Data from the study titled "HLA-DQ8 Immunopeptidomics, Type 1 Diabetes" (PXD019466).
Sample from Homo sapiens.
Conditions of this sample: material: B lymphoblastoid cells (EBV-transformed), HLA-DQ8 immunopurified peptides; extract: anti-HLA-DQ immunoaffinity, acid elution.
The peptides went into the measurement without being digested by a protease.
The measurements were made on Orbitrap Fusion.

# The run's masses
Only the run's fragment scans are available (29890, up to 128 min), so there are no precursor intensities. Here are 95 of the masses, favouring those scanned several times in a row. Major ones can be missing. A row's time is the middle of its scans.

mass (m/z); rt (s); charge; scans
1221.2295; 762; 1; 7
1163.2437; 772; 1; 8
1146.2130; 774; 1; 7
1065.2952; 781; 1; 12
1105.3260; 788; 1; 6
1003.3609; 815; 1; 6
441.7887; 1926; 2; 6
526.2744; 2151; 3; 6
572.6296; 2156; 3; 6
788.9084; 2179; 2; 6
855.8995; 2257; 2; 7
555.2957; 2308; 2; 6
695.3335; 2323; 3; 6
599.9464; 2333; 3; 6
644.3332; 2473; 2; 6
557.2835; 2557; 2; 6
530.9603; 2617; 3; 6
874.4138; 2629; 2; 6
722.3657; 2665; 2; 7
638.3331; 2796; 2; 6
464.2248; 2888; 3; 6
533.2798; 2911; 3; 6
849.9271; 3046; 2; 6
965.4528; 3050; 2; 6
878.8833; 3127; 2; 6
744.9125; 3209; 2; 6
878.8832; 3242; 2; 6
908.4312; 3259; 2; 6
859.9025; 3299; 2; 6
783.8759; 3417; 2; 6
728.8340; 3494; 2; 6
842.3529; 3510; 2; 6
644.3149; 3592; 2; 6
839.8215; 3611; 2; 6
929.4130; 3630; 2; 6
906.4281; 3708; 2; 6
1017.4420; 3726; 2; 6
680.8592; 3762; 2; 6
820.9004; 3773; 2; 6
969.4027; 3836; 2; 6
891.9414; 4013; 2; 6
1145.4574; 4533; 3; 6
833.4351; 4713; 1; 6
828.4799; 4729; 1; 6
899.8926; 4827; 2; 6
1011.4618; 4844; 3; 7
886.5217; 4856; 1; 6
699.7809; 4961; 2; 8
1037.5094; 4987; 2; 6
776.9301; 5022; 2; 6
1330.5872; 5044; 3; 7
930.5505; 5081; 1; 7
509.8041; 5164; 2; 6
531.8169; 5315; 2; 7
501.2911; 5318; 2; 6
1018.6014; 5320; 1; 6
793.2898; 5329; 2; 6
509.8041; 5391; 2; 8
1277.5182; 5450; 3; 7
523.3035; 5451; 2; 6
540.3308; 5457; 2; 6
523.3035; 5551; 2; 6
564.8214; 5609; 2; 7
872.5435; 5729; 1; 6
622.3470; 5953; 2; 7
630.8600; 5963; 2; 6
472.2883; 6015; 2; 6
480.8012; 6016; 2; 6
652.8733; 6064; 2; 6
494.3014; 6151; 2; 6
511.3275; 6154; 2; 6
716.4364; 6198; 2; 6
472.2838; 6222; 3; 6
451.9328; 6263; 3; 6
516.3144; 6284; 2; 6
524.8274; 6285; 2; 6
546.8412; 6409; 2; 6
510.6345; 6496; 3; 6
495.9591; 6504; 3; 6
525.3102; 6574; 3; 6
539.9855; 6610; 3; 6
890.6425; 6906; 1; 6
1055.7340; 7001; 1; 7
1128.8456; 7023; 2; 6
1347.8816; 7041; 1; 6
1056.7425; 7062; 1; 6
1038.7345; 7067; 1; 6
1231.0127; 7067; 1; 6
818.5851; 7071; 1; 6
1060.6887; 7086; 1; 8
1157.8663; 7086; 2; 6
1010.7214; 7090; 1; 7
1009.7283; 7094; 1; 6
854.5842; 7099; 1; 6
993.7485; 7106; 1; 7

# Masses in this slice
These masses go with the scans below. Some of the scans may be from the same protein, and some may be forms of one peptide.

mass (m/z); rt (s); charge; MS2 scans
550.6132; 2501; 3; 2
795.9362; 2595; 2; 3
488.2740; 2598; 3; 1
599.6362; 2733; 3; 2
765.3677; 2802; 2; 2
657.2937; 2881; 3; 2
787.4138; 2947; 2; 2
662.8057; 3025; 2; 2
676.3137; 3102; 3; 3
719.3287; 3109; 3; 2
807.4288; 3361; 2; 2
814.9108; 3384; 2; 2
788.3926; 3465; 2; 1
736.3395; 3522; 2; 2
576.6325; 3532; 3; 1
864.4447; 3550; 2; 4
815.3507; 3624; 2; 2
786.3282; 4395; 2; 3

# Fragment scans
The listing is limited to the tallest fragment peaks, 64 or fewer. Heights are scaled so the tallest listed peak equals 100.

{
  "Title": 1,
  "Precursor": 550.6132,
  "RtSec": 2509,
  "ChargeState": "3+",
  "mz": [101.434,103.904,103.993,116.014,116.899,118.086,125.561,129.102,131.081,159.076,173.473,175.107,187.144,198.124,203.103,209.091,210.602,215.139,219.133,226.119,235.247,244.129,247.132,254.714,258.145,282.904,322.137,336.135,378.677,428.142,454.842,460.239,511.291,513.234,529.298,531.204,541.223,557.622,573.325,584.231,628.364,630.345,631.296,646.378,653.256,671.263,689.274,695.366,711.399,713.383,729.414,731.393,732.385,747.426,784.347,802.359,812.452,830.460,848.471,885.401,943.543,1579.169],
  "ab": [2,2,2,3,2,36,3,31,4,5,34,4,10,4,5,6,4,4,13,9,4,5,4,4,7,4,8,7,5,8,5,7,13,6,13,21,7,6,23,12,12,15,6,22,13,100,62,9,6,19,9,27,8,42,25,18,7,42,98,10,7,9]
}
Assigned peaks: y1 at 118.086, int GT-CO at 131.081, int GT at 159.076, int TT-CO at 175.107, int TI-CO at 187.144, int TT at 203.103, int TI at 215.139, y2 at 219.133, b2-H2O at 226.119, b2 at 244.129, y3-H2O at 258.145, b7-H2O²⁺ at 336.135, int TTKE at 460.239, b5 at 531.204, y6-H2O at 628.364, b12²⁺ at 631.296, y6 at 646.378, b7-H2O at 671.263, b7 at 689.274, y7-H2O at 729.414, y7 at 747.426, b8-H2O at 784.347, b8 at 802.359, y8-H2O at 830.460, y8 at 848.471, b9-H2O at 885.401, y9-H2O at 943.543
Top hit: DKDGDGTITTKELGTV
Posterior probability: 99%
Protein: Calmodulin-1 (CALM1, P0DP23)

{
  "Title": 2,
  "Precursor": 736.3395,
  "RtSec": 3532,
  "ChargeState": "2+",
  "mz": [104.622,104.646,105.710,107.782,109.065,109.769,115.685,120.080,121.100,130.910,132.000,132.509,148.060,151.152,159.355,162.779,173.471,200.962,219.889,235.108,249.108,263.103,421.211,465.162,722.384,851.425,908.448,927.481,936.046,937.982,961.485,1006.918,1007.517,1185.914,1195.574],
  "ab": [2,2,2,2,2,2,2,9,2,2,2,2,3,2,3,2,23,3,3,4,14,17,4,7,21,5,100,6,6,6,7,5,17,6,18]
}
Assigned peaks: imm. F at 120.080, y1 at 148.060, a2 at 235.108, y2 at 249.108, b2 at 263.103, b4 at 465.162, y6 at 722.384, y7 at 851.425, y8 at 908.448, y9 at 1007.517
Top hit: FDSDVGEFRAVTE
Posterior probability: 99%
Protein: HLA class II histocompatibility antigen, DP beta 1 chain (HLA-DPB1, P04440) (or a close relative)

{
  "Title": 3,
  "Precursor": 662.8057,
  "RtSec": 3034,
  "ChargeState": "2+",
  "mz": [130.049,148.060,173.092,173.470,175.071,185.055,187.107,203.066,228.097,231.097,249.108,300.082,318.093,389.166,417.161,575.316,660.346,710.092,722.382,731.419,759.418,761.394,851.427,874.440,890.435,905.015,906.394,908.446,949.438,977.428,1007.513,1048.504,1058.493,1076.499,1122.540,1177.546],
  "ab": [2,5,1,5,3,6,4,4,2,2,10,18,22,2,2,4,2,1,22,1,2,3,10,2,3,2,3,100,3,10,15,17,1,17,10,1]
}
Relative to scan 2, the neutral mass is about 147.07 Da lighter. The peaks in common include that scan's y1, y2, y6, y7, y8 and y9. Shifted by that mass: scan 2's b4 to 318.093 (b3 here).
Assigned peaks: y1-H2O at 130.049, y1 at 148.060, a2 at 175.071, b2-H2O at 185.055, b2 at 203.066, y2-H2O at 231.097, y2 at 249.108, b3-H2O at 300.082, b3 at 318.093, a4 at 389.166, b4 at 417.161, y5 at 575.316, y6 at 722.382, y7 at 851.427, y8-H2O at 890.435, b8 at 906.394, y8 at 908.446, a9 at 949.438, b9 at 977.428, y9 at 1007.513, a10 at 1048.504, b10-H2O at 1058.493, b10 at 1076.499, y10 at 1122.540, b11 at 1177.546
Top hit: DSDVGEFRAVTE
Posterior probability: 99%
Protein: HLA class II histocompatibility antigen, DP beta 1 chain (HLA-DPB1, P04440) (or a close relative)

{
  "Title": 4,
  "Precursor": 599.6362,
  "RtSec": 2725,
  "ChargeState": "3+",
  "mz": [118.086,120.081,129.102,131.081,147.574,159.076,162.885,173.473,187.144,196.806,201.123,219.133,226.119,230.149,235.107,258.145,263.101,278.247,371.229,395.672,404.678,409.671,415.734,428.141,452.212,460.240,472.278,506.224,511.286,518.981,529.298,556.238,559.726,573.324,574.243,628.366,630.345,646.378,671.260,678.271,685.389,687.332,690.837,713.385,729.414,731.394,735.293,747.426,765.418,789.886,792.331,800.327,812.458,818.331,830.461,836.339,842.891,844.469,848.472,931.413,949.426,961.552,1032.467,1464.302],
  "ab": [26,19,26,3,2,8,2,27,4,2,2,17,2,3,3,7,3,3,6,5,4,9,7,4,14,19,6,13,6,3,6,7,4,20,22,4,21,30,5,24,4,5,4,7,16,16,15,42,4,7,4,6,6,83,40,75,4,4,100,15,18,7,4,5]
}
Relative to scan 1, this peptide measures about 147.07 Da heavier. Recurring here: that scan's y1, y2, y6, y7 and y8. Moved by the same mass: that scan's b5 to 678.271 (b6 here), b7 to 836.339 (b8 here), b8 to 949.426 (b9 here).
Assigned peaks: y1 at 118.086, imm. F at 120.081, int GT-CO at 131.081, int GT at 159.076, y2-H2O at 201.123, y2 at 219.133, int TK at 230.149, a2 at 235.107, y3-H2O at 258.145, b2 at 263.101, y4-H2O at 371.229, b8-H2O²⁺ at 409.671, y8-H2O²⁺ at 415.734, int TTKE at 460.240, y9-H2O²⁺ at 472.278, b4 at 506.224, y6-H2O at 628.366, y6 at 646.378, b6 at 678.271, y7-H2O at 729.414, b7 at 735.293, y7 at 747.426, b15²⁺ at 789.886, b8-H2O at 818.331, y8-H2O at 830.461, b8 at 836.339, y8 at 848.472, b9-H2O at 931.413, b9 at 949.426, y9 at 961.552, b10-H2O at 1032.467
Top hit: FDKDGDGTITTKELGTV
Posterior probability: 99%
Protein: Calmodulin-1 (CALM1, P0DP23)

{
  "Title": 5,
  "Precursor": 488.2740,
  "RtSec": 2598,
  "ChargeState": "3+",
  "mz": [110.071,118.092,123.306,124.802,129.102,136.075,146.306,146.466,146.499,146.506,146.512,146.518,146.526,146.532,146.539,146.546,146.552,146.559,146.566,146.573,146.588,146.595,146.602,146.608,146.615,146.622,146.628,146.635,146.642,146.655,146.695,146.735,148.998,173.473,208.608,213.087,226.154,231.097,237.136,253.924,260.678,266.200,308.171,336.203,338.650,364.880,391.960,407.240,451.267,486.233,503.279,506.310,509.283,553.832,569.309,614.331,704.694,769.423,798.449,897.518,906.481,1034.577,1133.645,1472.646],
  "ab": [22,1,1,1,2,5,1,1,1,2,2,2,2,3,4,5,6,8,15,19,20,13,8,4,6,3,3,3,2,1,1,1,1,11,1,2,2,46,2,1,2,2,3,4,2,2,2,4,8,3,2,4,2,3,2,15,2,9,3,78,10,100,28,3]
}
Assigned peaks: imm. H at 110.071, imm. Y at 136.075, y2-H2O at 213.087, b2 at 226.154, y2 at 231.097, int VH at 237.136, int AVH at 308.171, int VHV at 336.203, int AVHV at 407.240, b4 at 451.267, int PPQY at 486.233, b9-NH3²⁺ at 509.283, b5 at 614.331, b7 at 798.449, b8 at 897.518, b9 at 1034.577, b10 at 1133.645
Top hit: KPPQYIAVHVVPD
Posterior probability: 99%
Protein: Macrophage migration inhibitory factor (MIF, P14174)

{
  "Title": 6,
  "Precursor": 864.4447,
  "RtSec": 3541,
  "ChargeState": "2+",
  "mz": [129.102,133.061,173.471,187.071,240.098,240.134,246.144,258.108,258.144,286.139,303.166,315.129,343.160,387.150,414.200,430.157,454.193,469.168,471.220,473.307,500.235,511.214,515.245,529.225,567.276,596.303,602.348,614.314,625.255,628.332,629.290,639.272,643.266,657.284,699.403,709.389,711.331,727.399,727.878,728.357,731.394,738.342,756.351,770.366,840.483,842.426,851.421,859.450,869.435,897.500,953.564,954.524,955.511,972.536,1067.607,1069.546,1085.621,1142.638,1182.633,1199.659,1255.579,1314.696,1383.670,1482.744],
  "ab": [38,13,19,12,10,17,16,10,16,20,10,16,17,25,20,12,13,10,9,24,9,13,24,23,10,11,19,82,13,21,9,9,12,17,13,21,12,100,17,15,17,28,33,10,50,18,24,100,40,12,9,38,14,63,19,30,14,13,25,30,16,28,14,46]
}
Assigned peaks: a2 at 129.102, y1 at 133.061, int GE at 187.071, int EQ-H2O at 240.098, y2 at 246.144, int EQ at 258.108, a3 at 258.144, b3 at 286.139, int GEQ at 315.129, int DGGL at 343.160, int GAEE at 387.150, b4 at 414.200, int GEQD at 430.157, y4 at 473.307, b5-H2O at 511.214, b5 at 529.225, y5 at 602.348, b7-H2O at 625.255, b7 at 643.266, a8 at 728.357, y6 at 731.394, b8-H2O at 738.342, b8 at 756.351, y8-NH3 at 842.426, b9-H2O at 851.421, y8 at 859.450, b9 at 869.435, y9-H2O at 954.524, y9-NH3 at 955.511, y9 at 972.536, y10-H2O at 1067.607, y10 at 1085.621, y11 at 1142.638, y12-NH3 at 1182.633, y12 at 1199.659, b13 at 1255.579, y13 at 1314.696, b14 at 1383.670, b15 at 1482.744
Top hit: VGEQDGGLIGAEEKVIN
Posterior probability: 99%
Protein: Amyloid beta precursor like protein 2 (APLP2, Q06481)

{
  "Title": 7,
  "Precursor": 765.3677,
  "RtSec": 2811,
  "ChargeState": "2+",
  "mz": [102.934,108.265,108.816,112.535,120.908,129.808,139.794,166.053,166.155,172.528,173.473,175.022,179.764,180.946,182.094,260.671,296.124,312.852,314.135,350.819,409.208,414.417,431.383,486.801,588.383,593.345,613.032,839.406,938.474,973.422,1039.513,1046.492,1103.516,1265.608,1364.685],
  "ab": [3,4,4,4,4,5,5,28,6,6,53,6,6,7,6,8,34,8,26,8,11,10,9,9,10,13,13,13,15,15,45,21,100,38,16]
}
Assigned peaks: y1 at 166.053, b3-H2O at 296.124, b3 at 314.135, b4-H2O at 409.208, y11-CH4SO at 1039.513, y10 at 1046.492, y11 at 1103.516, b13 at 1265.608, b14 at 1364.685
Top hit: DPTLGGPARAAEEVM[+15.9949]
Posterior probability: 90%
Protein: Signaling threshold-regulating transmembrane adapter 1 (SIT1, Q9Y3P8)

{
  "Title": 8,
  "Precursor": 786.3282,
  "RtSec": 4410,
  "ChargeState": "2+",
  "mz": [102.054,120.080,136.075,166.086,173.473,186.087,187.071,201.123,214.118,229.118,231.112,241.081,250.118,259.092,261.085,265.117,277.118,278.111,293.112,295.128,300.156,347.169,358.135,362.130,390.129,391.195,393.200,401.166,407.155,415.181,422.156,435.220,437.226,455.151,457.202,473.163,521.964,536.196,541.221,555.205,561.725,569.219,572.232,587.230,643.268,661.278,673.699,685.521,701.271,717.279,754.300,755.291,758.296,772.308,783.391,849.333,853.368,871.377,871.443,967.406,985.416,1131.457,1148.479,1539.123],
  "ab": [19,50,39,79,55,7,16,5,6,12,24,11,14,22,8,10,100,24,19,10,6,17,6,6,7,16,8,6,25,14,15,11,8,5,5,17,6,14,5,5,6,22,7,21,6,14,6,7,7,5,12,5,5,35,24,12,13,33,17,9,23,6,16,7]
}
Assigned peaks: imm. E at 102.054, imm. F at 120.080, imm. Y at 136.075, y1 at 166.086, int GQ at 186.087, b2 at 187.071, int DI-CO at 201.123, int VN at 214.118, int DI at 229.118, int EE-H2O at 241.081, int NY-CO at 250.118, int EE at 259.092, int YE-CO at 265.117, y2-H2O at 277.118, int NY at 278.111, int YE at 293.112, y2 at 295.128, b3 at 300.156, int GDGQ at 358.135, int DIDG at 401.166, int NYE at 407.155, b4 at 415.181, int YEE at 422.156, int NYEE at 536.196, b6-H2O at 569.219, b6 at 587.230, y5 at 701.271, b8-H2O at 754.300, b8 at 772.308, b9-H2O at 853.368, b9 at 871.377, b10-H2O at 967.406, b10 at 985.416, b11-NH3 at 1131.457, b11 at 1148.479
Top hit: ADIDGDGQVNYEEF
Posterior probability: 99%
Protein: Calmodulin-1 (CALM1, P0DP23)

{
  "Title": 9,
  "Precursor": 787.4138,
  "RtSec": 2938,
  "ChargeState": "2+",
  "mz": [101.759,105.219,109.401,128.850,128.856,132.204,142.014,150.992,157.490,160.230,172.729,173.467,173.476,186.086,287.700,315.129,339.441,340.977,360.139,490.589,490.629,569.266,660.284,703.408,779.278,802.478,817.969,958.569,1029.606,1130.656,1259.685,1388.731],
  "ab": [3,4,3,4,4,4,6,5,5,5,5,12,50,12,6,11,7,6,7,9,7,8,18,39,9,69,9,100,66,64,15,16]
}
Assigned peaks: b2 at 186.086, b3 at 315.129, int EET at 360.139, y6 at 703.408, y7 at 802.478, y9 at 958.569, y10 at 1029.606, y11 at 1130.656, y12 at 1259.685, y13 at 1388.731
Top hit: GQEETAGVVSTNLIR
Posterior probability: 99%
Protein: HLA class II histocompatibility antigen, DP beta 1 chain (HLA-DPB1, P04440)

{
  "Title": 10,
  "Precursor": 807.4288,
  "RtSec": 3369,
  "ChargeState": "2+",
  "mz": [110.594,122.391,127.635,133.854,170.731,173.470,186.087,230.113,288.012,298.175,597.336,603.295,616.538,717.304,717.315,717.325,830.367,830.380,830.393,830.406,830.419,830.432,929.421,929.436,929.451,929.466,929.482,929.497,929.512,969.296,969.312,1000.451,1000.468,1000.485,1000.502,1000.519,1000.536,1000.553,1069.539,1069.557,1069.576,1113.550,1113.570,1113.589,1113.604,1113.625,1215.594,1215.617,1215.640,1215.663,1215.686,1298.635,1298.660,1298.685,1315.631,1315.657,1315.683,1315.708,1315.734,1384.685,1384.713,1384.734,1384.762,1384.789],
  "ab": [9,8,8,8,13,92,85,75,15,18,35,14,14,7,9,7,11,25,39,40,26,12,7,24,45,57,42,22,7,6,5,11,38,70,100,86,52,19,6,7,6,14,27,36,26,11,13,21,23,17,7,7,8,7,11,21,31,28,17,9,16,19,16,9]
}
Assigned peaks: b2 at 186.087, y2 at 230.113, y6 at 717.315, y7 at 830.406, y8 at 929.466, y9 at 1000.502, y10 at 1113.589, y12-NH3 at 1298.660, y12 at 1315.683, b13 at 1384.734
Top hit: GQITTIAVLDRESPN
Posterior probability: 99%
Protein: Cadherin-2 (CDH2, P19022)

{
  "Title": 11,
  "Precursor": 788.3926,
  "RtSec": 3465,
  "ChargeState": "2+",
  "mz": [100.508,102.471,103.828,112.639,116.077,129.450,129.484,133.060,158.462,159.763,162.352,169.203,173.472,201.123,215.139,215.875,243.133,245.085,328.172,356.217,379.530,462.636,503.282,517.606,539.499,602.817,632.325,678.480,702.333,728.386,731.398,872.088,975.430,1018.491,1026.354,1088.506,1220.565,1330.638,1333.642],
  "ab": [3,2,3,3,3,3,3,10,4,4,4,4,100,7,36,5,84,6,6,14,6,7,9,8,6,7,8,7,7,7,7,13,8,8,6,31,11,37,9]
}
Assigned peaks: y1 at 133.060, int IS at 201.123, a2 at 215.139, b2 at 243.133, b3 at 356.217, y4 at 503.282, y5 at 632.325, y6 at 731.398, y9 at 1018.491, y11 at 1220.565, b12 at 1330.638, y12 at 1333.642
Top hit: IEISDASEVEKEIN
Posterior probability: 99%
Protein: Interferon-induced GTP-binding protein Mx1 (MX1, P20591)

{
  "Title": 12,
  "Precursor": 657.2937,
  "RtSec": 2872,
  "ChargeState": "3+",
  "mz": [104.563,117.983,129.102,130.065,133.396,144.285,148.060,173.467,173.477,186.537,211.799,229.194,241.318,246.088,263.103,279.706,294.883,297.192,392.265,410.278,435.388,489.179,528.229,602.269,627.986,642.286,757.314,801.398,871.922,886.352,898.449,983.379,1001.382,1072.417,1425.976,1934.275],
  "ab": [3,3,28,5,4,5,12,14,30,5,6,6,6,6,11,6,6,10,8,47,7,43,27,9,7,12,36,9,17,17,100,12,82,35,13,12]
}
Assigned peaks: y1 at 148.060, int PAK at 297.192, int PAKI at 410.278, y4 at 489.179, y5 at 602.269, b5 at 642.286, b6 at 757.314, y7 at 801.398, b7 at 886.352, y8 at 898.449, b8-H2O at 983.379, b8 at 1001.382, b9 at 1072.417
Top hit: KPDDWDEDAPAKIPDEE
Posterior probability: 99%
Protein: Calnexin (CANX, P27824)

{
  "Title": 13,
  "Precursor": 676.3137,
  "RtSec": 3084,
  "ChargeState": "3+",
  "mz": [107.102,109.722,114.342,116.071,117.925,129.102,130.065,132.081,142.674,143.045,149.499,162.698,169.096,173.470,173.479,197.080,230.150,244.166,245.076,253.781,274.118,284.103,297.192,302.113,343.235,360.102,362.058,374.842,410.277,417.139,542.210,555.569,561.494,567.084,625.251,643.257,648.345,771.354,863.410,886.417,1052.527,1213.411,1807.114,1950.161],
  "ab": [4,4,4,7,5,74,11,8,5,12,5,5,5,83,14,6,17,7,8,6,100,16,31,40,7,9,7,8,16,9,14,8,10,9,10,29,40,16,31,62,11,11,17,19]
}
Assigned peaks: y1 at 116.071, y2 at 244.166, a2 at 274.118, b2-H2O at 284.103, int PAK at 297.192, b2 at 302.113, int DED at 360.102, int PAKI at 410.277, b3 at 417.139, int PDEEA at 542.210, int PDEEAT at 643.257, y12²⁺ at 648.345, y7-H2O at 771.354, y16²⁺ at 863.410, y8 at 886.417
Top hit: DWDEDAPAKIPDEEATKP
Posterior probability: 90%
Protein: Calnexin (CANX, P27824)

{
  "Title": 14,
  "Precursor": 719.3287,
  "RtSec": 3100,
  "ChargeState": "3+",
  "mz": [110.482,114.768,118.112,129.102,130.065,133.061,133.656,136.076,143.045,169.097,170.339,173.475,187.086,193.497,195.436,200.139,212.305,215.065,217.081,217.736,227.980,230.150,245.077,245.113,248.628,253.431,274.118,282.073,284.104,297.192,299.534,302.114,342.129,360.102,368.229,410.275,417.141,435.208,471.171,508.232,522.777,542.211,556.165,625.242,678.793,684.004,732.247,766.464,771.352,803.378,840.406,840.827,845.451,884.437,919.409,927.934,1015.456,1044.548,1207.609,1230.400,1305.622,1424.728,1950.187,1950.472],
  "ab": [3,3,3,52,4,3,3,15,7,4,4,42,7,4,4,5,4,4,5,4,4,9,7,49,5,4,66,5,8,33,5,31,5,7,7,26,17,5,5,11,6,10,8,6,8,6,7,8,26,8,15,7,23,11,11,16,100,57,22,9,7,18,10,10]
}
Relative to scan 13, the neutral mass is about 129.04 Da heavier. The peaks in common include scan 13's b2 and b3. Shifted by that mass, divided by the ion's charge: scan 13's y1 to 245.113 (y2 here), y8 to 1015.456 (y9 here), y16²⁺ to 927.934 (y17²⁺ here).
Assigned peaks: y2 at 245.113, a2 at 274.118, b2-H2O at 284.104, int PAK at 297.192, b2 at 302.114, int PDE at 342.129, int DED at 360.102, int APAK at 368.229, int PAKI at 410.275, b3 at 417.141, int PDEE at 471.171, y9²⁺ at 508.232, int PDEEA at 542.211, b6 at 732.247, y7 at 803.378, y17²⁺ at 927.934, y9 at 1015.456, y13 at 1424.728
Top hit: DWDEDAPAKIPDEEATKPE
Posterior probability: 90%
Protein: Calnexin (CANX, P27824)

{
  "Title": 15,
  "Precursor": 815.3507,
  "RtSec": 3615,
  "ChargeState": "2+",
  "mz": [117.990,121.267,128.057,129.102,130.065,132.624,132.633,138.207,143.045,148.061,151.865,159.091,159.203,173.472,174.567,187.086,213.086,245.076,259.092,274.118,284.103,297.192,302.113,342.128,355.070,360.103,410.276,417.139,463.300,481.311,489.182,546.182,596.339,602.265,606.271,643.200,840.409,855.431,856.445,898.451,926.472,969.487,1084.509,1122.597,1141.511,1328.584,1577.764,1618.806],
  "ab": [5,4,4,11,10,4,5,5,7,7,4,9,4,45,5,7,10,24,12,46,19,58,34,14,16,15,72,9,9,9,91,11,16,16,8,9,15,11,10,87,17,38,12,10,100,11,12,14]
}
Relative to scan 12, this peptide measures about 340.17 Da lighter. Shared peaks include that scan's y1, y4, y5 and y8. Moved by the same mass: scan 12's b5 to 302.113 (b2 here), b6 to 417.139 (b3 here), b7 to 546.182 (b4 here).
Assigned peaks: y1 at 148.061, imm. W at 159.091, int PD at 213.086, int DE at 245.076, y2-H2O at 259.092, a2 at 274.118, b2-H2O at 284.103, int PAK at 297.192, b2 at 302.113, int PDE at 342.128, int DED at 360.103, int PAKI at 410.276, b3 at 417.139, y4 at 489.182, b4 at 546.182, y5 at 602.265, b5-H2O at 643.200, y8 at 898.451, y9 at 969.487, y10 at 1084.509, b10 at 1141.511, y12 at 1328.584
Top hit: DWDEDAPAKIPDEE
Posterior probability: 99%
Protein: Calnexin (CANX, P27824)

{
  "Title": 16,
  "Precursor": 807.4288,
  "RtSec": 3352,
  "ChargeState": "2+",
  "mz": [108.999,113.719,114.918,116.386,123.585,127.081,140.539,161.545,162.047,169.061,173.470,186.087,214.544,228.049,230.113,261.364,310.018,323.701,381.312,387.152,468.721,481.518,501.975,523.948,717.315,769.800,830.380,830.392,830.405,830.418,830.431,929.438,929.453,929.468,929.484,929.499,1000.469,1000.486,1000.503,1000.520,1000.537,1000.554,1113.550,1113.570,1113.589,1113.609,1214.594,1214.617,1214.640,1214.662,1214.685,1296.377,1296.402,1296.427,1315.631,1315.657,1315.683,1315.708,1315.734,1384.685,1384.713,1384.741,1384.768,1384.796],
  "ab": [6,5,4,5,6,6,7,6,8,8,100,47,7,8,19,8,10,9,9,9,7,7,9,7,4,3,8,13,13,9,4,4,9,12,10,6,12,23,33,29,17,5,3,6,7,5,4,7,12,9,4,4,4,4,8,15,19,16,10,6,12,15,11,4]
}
Same precursor as scan 10 and at about the same time. Shared peaks include scan 10's b13, y2, y6, y7, y8, y9, y10 and y12.
Assigned peaks: b2-NH3 at 169.061, b2 at 186.087, y2 at 230.113, y6 at 717.315, y7 at 830.405, y8 at 929.468, y9 at 1000.503, y10 at 1113.589, y11 at 1214.640, y12 at 1315.683, b13 at 1384.741
Top hit: GQITTIAVLDRESPN
Posterior probability: 99%
Protein: Cadherin-2 (CDH2, P19022)

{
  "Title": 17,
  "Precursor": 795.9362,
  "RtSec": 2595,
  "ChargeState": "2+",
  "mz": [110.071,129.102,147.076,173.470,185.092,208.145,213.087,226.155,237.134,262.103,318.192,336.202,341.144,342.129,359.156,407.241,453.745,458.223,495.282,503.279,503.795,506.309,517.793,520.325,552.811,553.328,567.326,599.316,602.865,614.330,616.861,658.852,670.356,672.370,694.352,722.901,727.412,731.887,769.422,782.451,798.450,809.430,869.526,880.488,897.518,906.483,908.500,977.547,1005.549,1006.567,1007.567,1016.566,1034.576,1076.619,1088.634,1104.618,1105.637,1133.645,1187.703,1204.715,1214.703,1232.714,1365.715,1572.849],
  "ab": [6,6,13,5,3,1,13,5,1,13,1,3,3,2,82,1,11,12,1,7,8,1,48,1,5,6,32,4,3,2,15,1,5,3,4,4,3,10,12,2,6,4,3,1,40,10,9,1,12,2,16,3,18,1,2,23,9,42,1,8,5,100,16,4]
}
Against scan 5, the neutral mass is about 128.06 Da heavier. Recurring here: that scan's b2, b5, b7, b8, b9 and b10. Moved by the same mass: that scan's y2 to 359.156 (y3 here).
Assigned peaks: imm. H at 110.071, y1 at 147.076, int PD-CO at 185.092, b2-H2O at 208.145, int PD at 213.087, b2 at 226.155, int VH at 237.134, y2 at 262.103, int VHV at 336.202, y3-H2O at 341.144, y3-NH3 at 342.129, y3 at 359.156, int AVHV at 407.241, y4 at 458.223, b9²⁺ at 517.793, b10²⁺ at 567.326, int PPQYI at 599.316, b5 at 614.330, b11²⁺ at 616.861, int PPQYIA at 670.356, int PQYIAV at 672.370, y6 at 694.352, b13²⁺ at 722.901, b6 at 727.412, y13²⁺ at 731.887, b7 at 798.450, a8 at 869.526, b8-NH3 at 880.488, b8 at 897.518, y9 at 977.547, b9-H2O at 1016.566, b9 at 1034.576, b10 at 1133.645, a11 at 1204.715, b11-H2O at 1214.703, b11 at 1232.714, y12 at 1365.715
Top hit: KPPQYIAVHVVPDQ
Posterior probability: 99%
Protein: Macrophage migration inhibitory factor (MIF, P14174)

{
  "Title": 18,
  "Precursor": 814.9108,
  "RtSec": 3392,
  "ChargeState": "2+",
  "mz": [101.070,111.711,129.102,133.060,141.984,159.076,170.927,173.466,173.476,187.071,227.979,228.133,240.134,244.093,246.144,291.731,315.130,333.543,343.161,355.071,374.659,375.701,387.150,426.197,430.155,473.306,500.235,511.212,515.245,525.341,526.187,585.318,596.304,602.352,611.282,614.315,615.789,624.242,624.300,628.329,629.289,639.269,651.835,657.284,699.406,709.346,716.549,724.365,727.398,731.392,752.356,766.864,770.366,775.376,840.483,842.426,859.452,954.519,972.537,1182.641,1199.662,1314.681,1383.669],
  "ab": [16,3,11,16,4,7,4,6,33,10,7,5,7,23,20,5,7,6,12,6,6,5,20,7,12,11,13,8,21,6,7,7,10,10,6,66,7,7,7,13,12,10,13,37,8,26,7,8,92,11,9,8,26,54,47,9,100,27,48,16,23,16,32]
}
Relative to scan 6, the neutral mass is about 99.07 Da lighter. The peaks in common include that scan's y2, y4, y5, y6, y8, y9, y12 and y13. Moved by the same mass: that scan's b3 to 187.071 (b2 here), b4 to 315.130 (b3 here), b5 to 430.155 (b4 here), b8 to 657.284 (b7 here), b9 to 770.366 (b8 here).
Assigned peaks: imm. Q at 101.070, y1 at 133.060, a2 at 159.076, b2 at 187.071, y2-H2O at 228.133, int QD at 244.093, y2 at 246.144, b3 at 315.130, int DGGL at 343.161, int GAEE at 387.150, b4 at 430.155, y4 at 473.306, b6-H2O at 526.187, y5-NH3 at 585.318, y5 at 602.352, a7 at 629.289, b7-H2O at 639.269, b7 at 657.284, y6 at 731.392, b8-H2O at 752.356, b8 at 770.366, y8-NH3 at 842.426, y8 at 859.452, y9-H2O at 954.519, y9 at 972.537, y12-NH3 at 1182.641, y12 at 1199.662, y13 at 1314.681, b14 at 1383.669
Top hit: GEQDGGLIGAEEKVIN
Posterior probability: 99%
Protein: Amyloid beta precursor like protein 2 (APLP2, Q06481)

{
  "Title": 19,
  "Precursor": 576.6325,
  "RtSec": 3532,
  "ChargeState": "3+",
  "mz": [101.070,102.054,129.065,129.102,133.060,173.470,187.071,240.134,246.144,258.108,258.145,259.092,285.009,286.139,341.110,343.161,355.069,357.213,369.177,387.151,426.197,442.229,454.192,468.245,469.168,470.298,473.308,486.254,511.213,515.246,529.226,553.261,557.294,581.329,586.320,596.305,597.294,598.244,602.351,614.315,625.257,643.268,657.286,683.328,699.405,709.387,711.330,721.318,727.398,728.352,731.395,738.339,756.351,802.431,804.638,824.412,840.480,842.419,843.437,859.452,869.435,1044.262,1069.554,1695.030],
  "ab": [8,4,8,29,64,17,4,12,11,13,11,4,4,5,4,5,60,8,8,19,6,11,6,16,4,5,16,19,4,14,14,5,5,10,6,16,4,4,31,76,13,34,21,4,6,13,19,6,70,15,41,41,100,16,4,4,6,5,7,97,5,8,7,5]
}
Same neutral mass as scan 6, at another charge and at about the same time. Recurring here: scan 6's b8, b9, y1, y2, y4, y5, y6 and y8.
Assigned peaks: imm. Q at 101.070, imm. E at 102.054, int GA at 129.065, a2 at 129.102, y1 at 133.060, int GE at 187.071, y2 at 246.144, int EQ at 258.108, a3 at 258.145, int EE at 259.092, b3 at 286.139, int DGGL at 343.161, int EKV at 357.213, int GAEE at 387.151, int EKVI at 470.298, y4 at 473.308, int EEKV at 486.254, b5-H2O at 511.213, b5 at 529.226, y5 at 602.351, b7-H2O at 625.257, b7 at 643.268, a8 at 728.352, y6 at 731.395, b8-H2O at 738.339, b8 at 756.351, y7 at 802.431, y8-NH3 at 842.419, y8 at 859.452, b9 at 869.435
Top hit: VGEQDGGLIGAEEKVIN
Posterior probability: 99%
Protein: Amyloid beta precursor like protein 2 (APLP2, Q06481)

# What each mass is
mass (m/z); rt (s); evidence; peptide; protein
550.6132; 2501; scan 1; DKDGDGTITTKELGTV; CALM1
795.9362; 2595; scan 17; KPPQYIAVHVVPDQ; MIF
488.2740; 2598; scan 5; KPPQYIAVHVVPD; MIF
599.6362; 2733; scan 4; FDKDGDGTITTKELGTV; CALM1
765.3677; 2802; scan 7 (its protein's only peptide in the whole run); DPTLGGPARAAEEVM[+15.9949]; SIT1 (rests on one peptide)
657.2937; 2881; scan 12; KPDDWDEDAPAKIPDEE; CANX
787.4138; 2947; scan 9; GQEETAGVVSTNLIR; HLA-DPB1
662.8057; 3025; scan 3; DSDVGEFRAVTE; HLA-DPB1 (or a close relative)
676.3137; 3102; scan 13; DWDEDAPAKIPDEEATKP; CANX
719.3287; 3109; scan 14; DWDEDAPAKIPDEEATKPE; CANX
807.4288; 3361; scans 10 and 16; GQITTIAVLDRESPN; CDH2
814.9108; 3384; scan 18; GEQDGGLIGAEEKVIN; APLP2
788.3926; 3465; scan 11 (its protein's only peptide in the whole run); IEISDASEVEKEIN; MX1 (rests on one peptide)
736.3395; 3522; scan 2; FDSDVGEFRAVTE; HLA-DPB1 (or a close relative)
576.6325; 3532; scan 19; VGEQDGGLIGAEEKVIN; APLP2
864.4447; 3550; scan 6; VGEQDGGLIGAEEKVIN; APLP2
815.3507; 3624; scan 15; DWDEDAPAKIPDEE; CANX
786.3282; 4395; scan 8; ADIDGDGQVNYEEF; CALM1

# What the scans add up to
- Scans 1, 4 and 8: 3 peptides of Calmodulin-1 (CALM1, P0DP23). These scans cover residues 20-36 and 129-142 of its 149 residues.
- Scans 2, 3 and 9: 3 peptides of HLA class II histocompatibility antigen, DP beta 1 chain (HLA-DPB1, P04440). These scans cover residues 67-79 and 162-176 of its 258 residues. 2 of the peptides could also come from a close relative.
- Scans 5 and 17: 2 peptides of Macrophage migration inhibitory factor (MIF, P14174). These scans cover residues 33-46 of its 115 residues.
- Scans 6, 18 and 19: 2 peptides of Amyloid beta precursor like protein 2 (APLP2, Q06481). These scans cover residues 628-644 of its 763 residues.
- Scans 12, 13, 14 and 15: 4 peptides of Calnexin (CANX, P27824). These scans cover residues 300-321 of its 592 residues.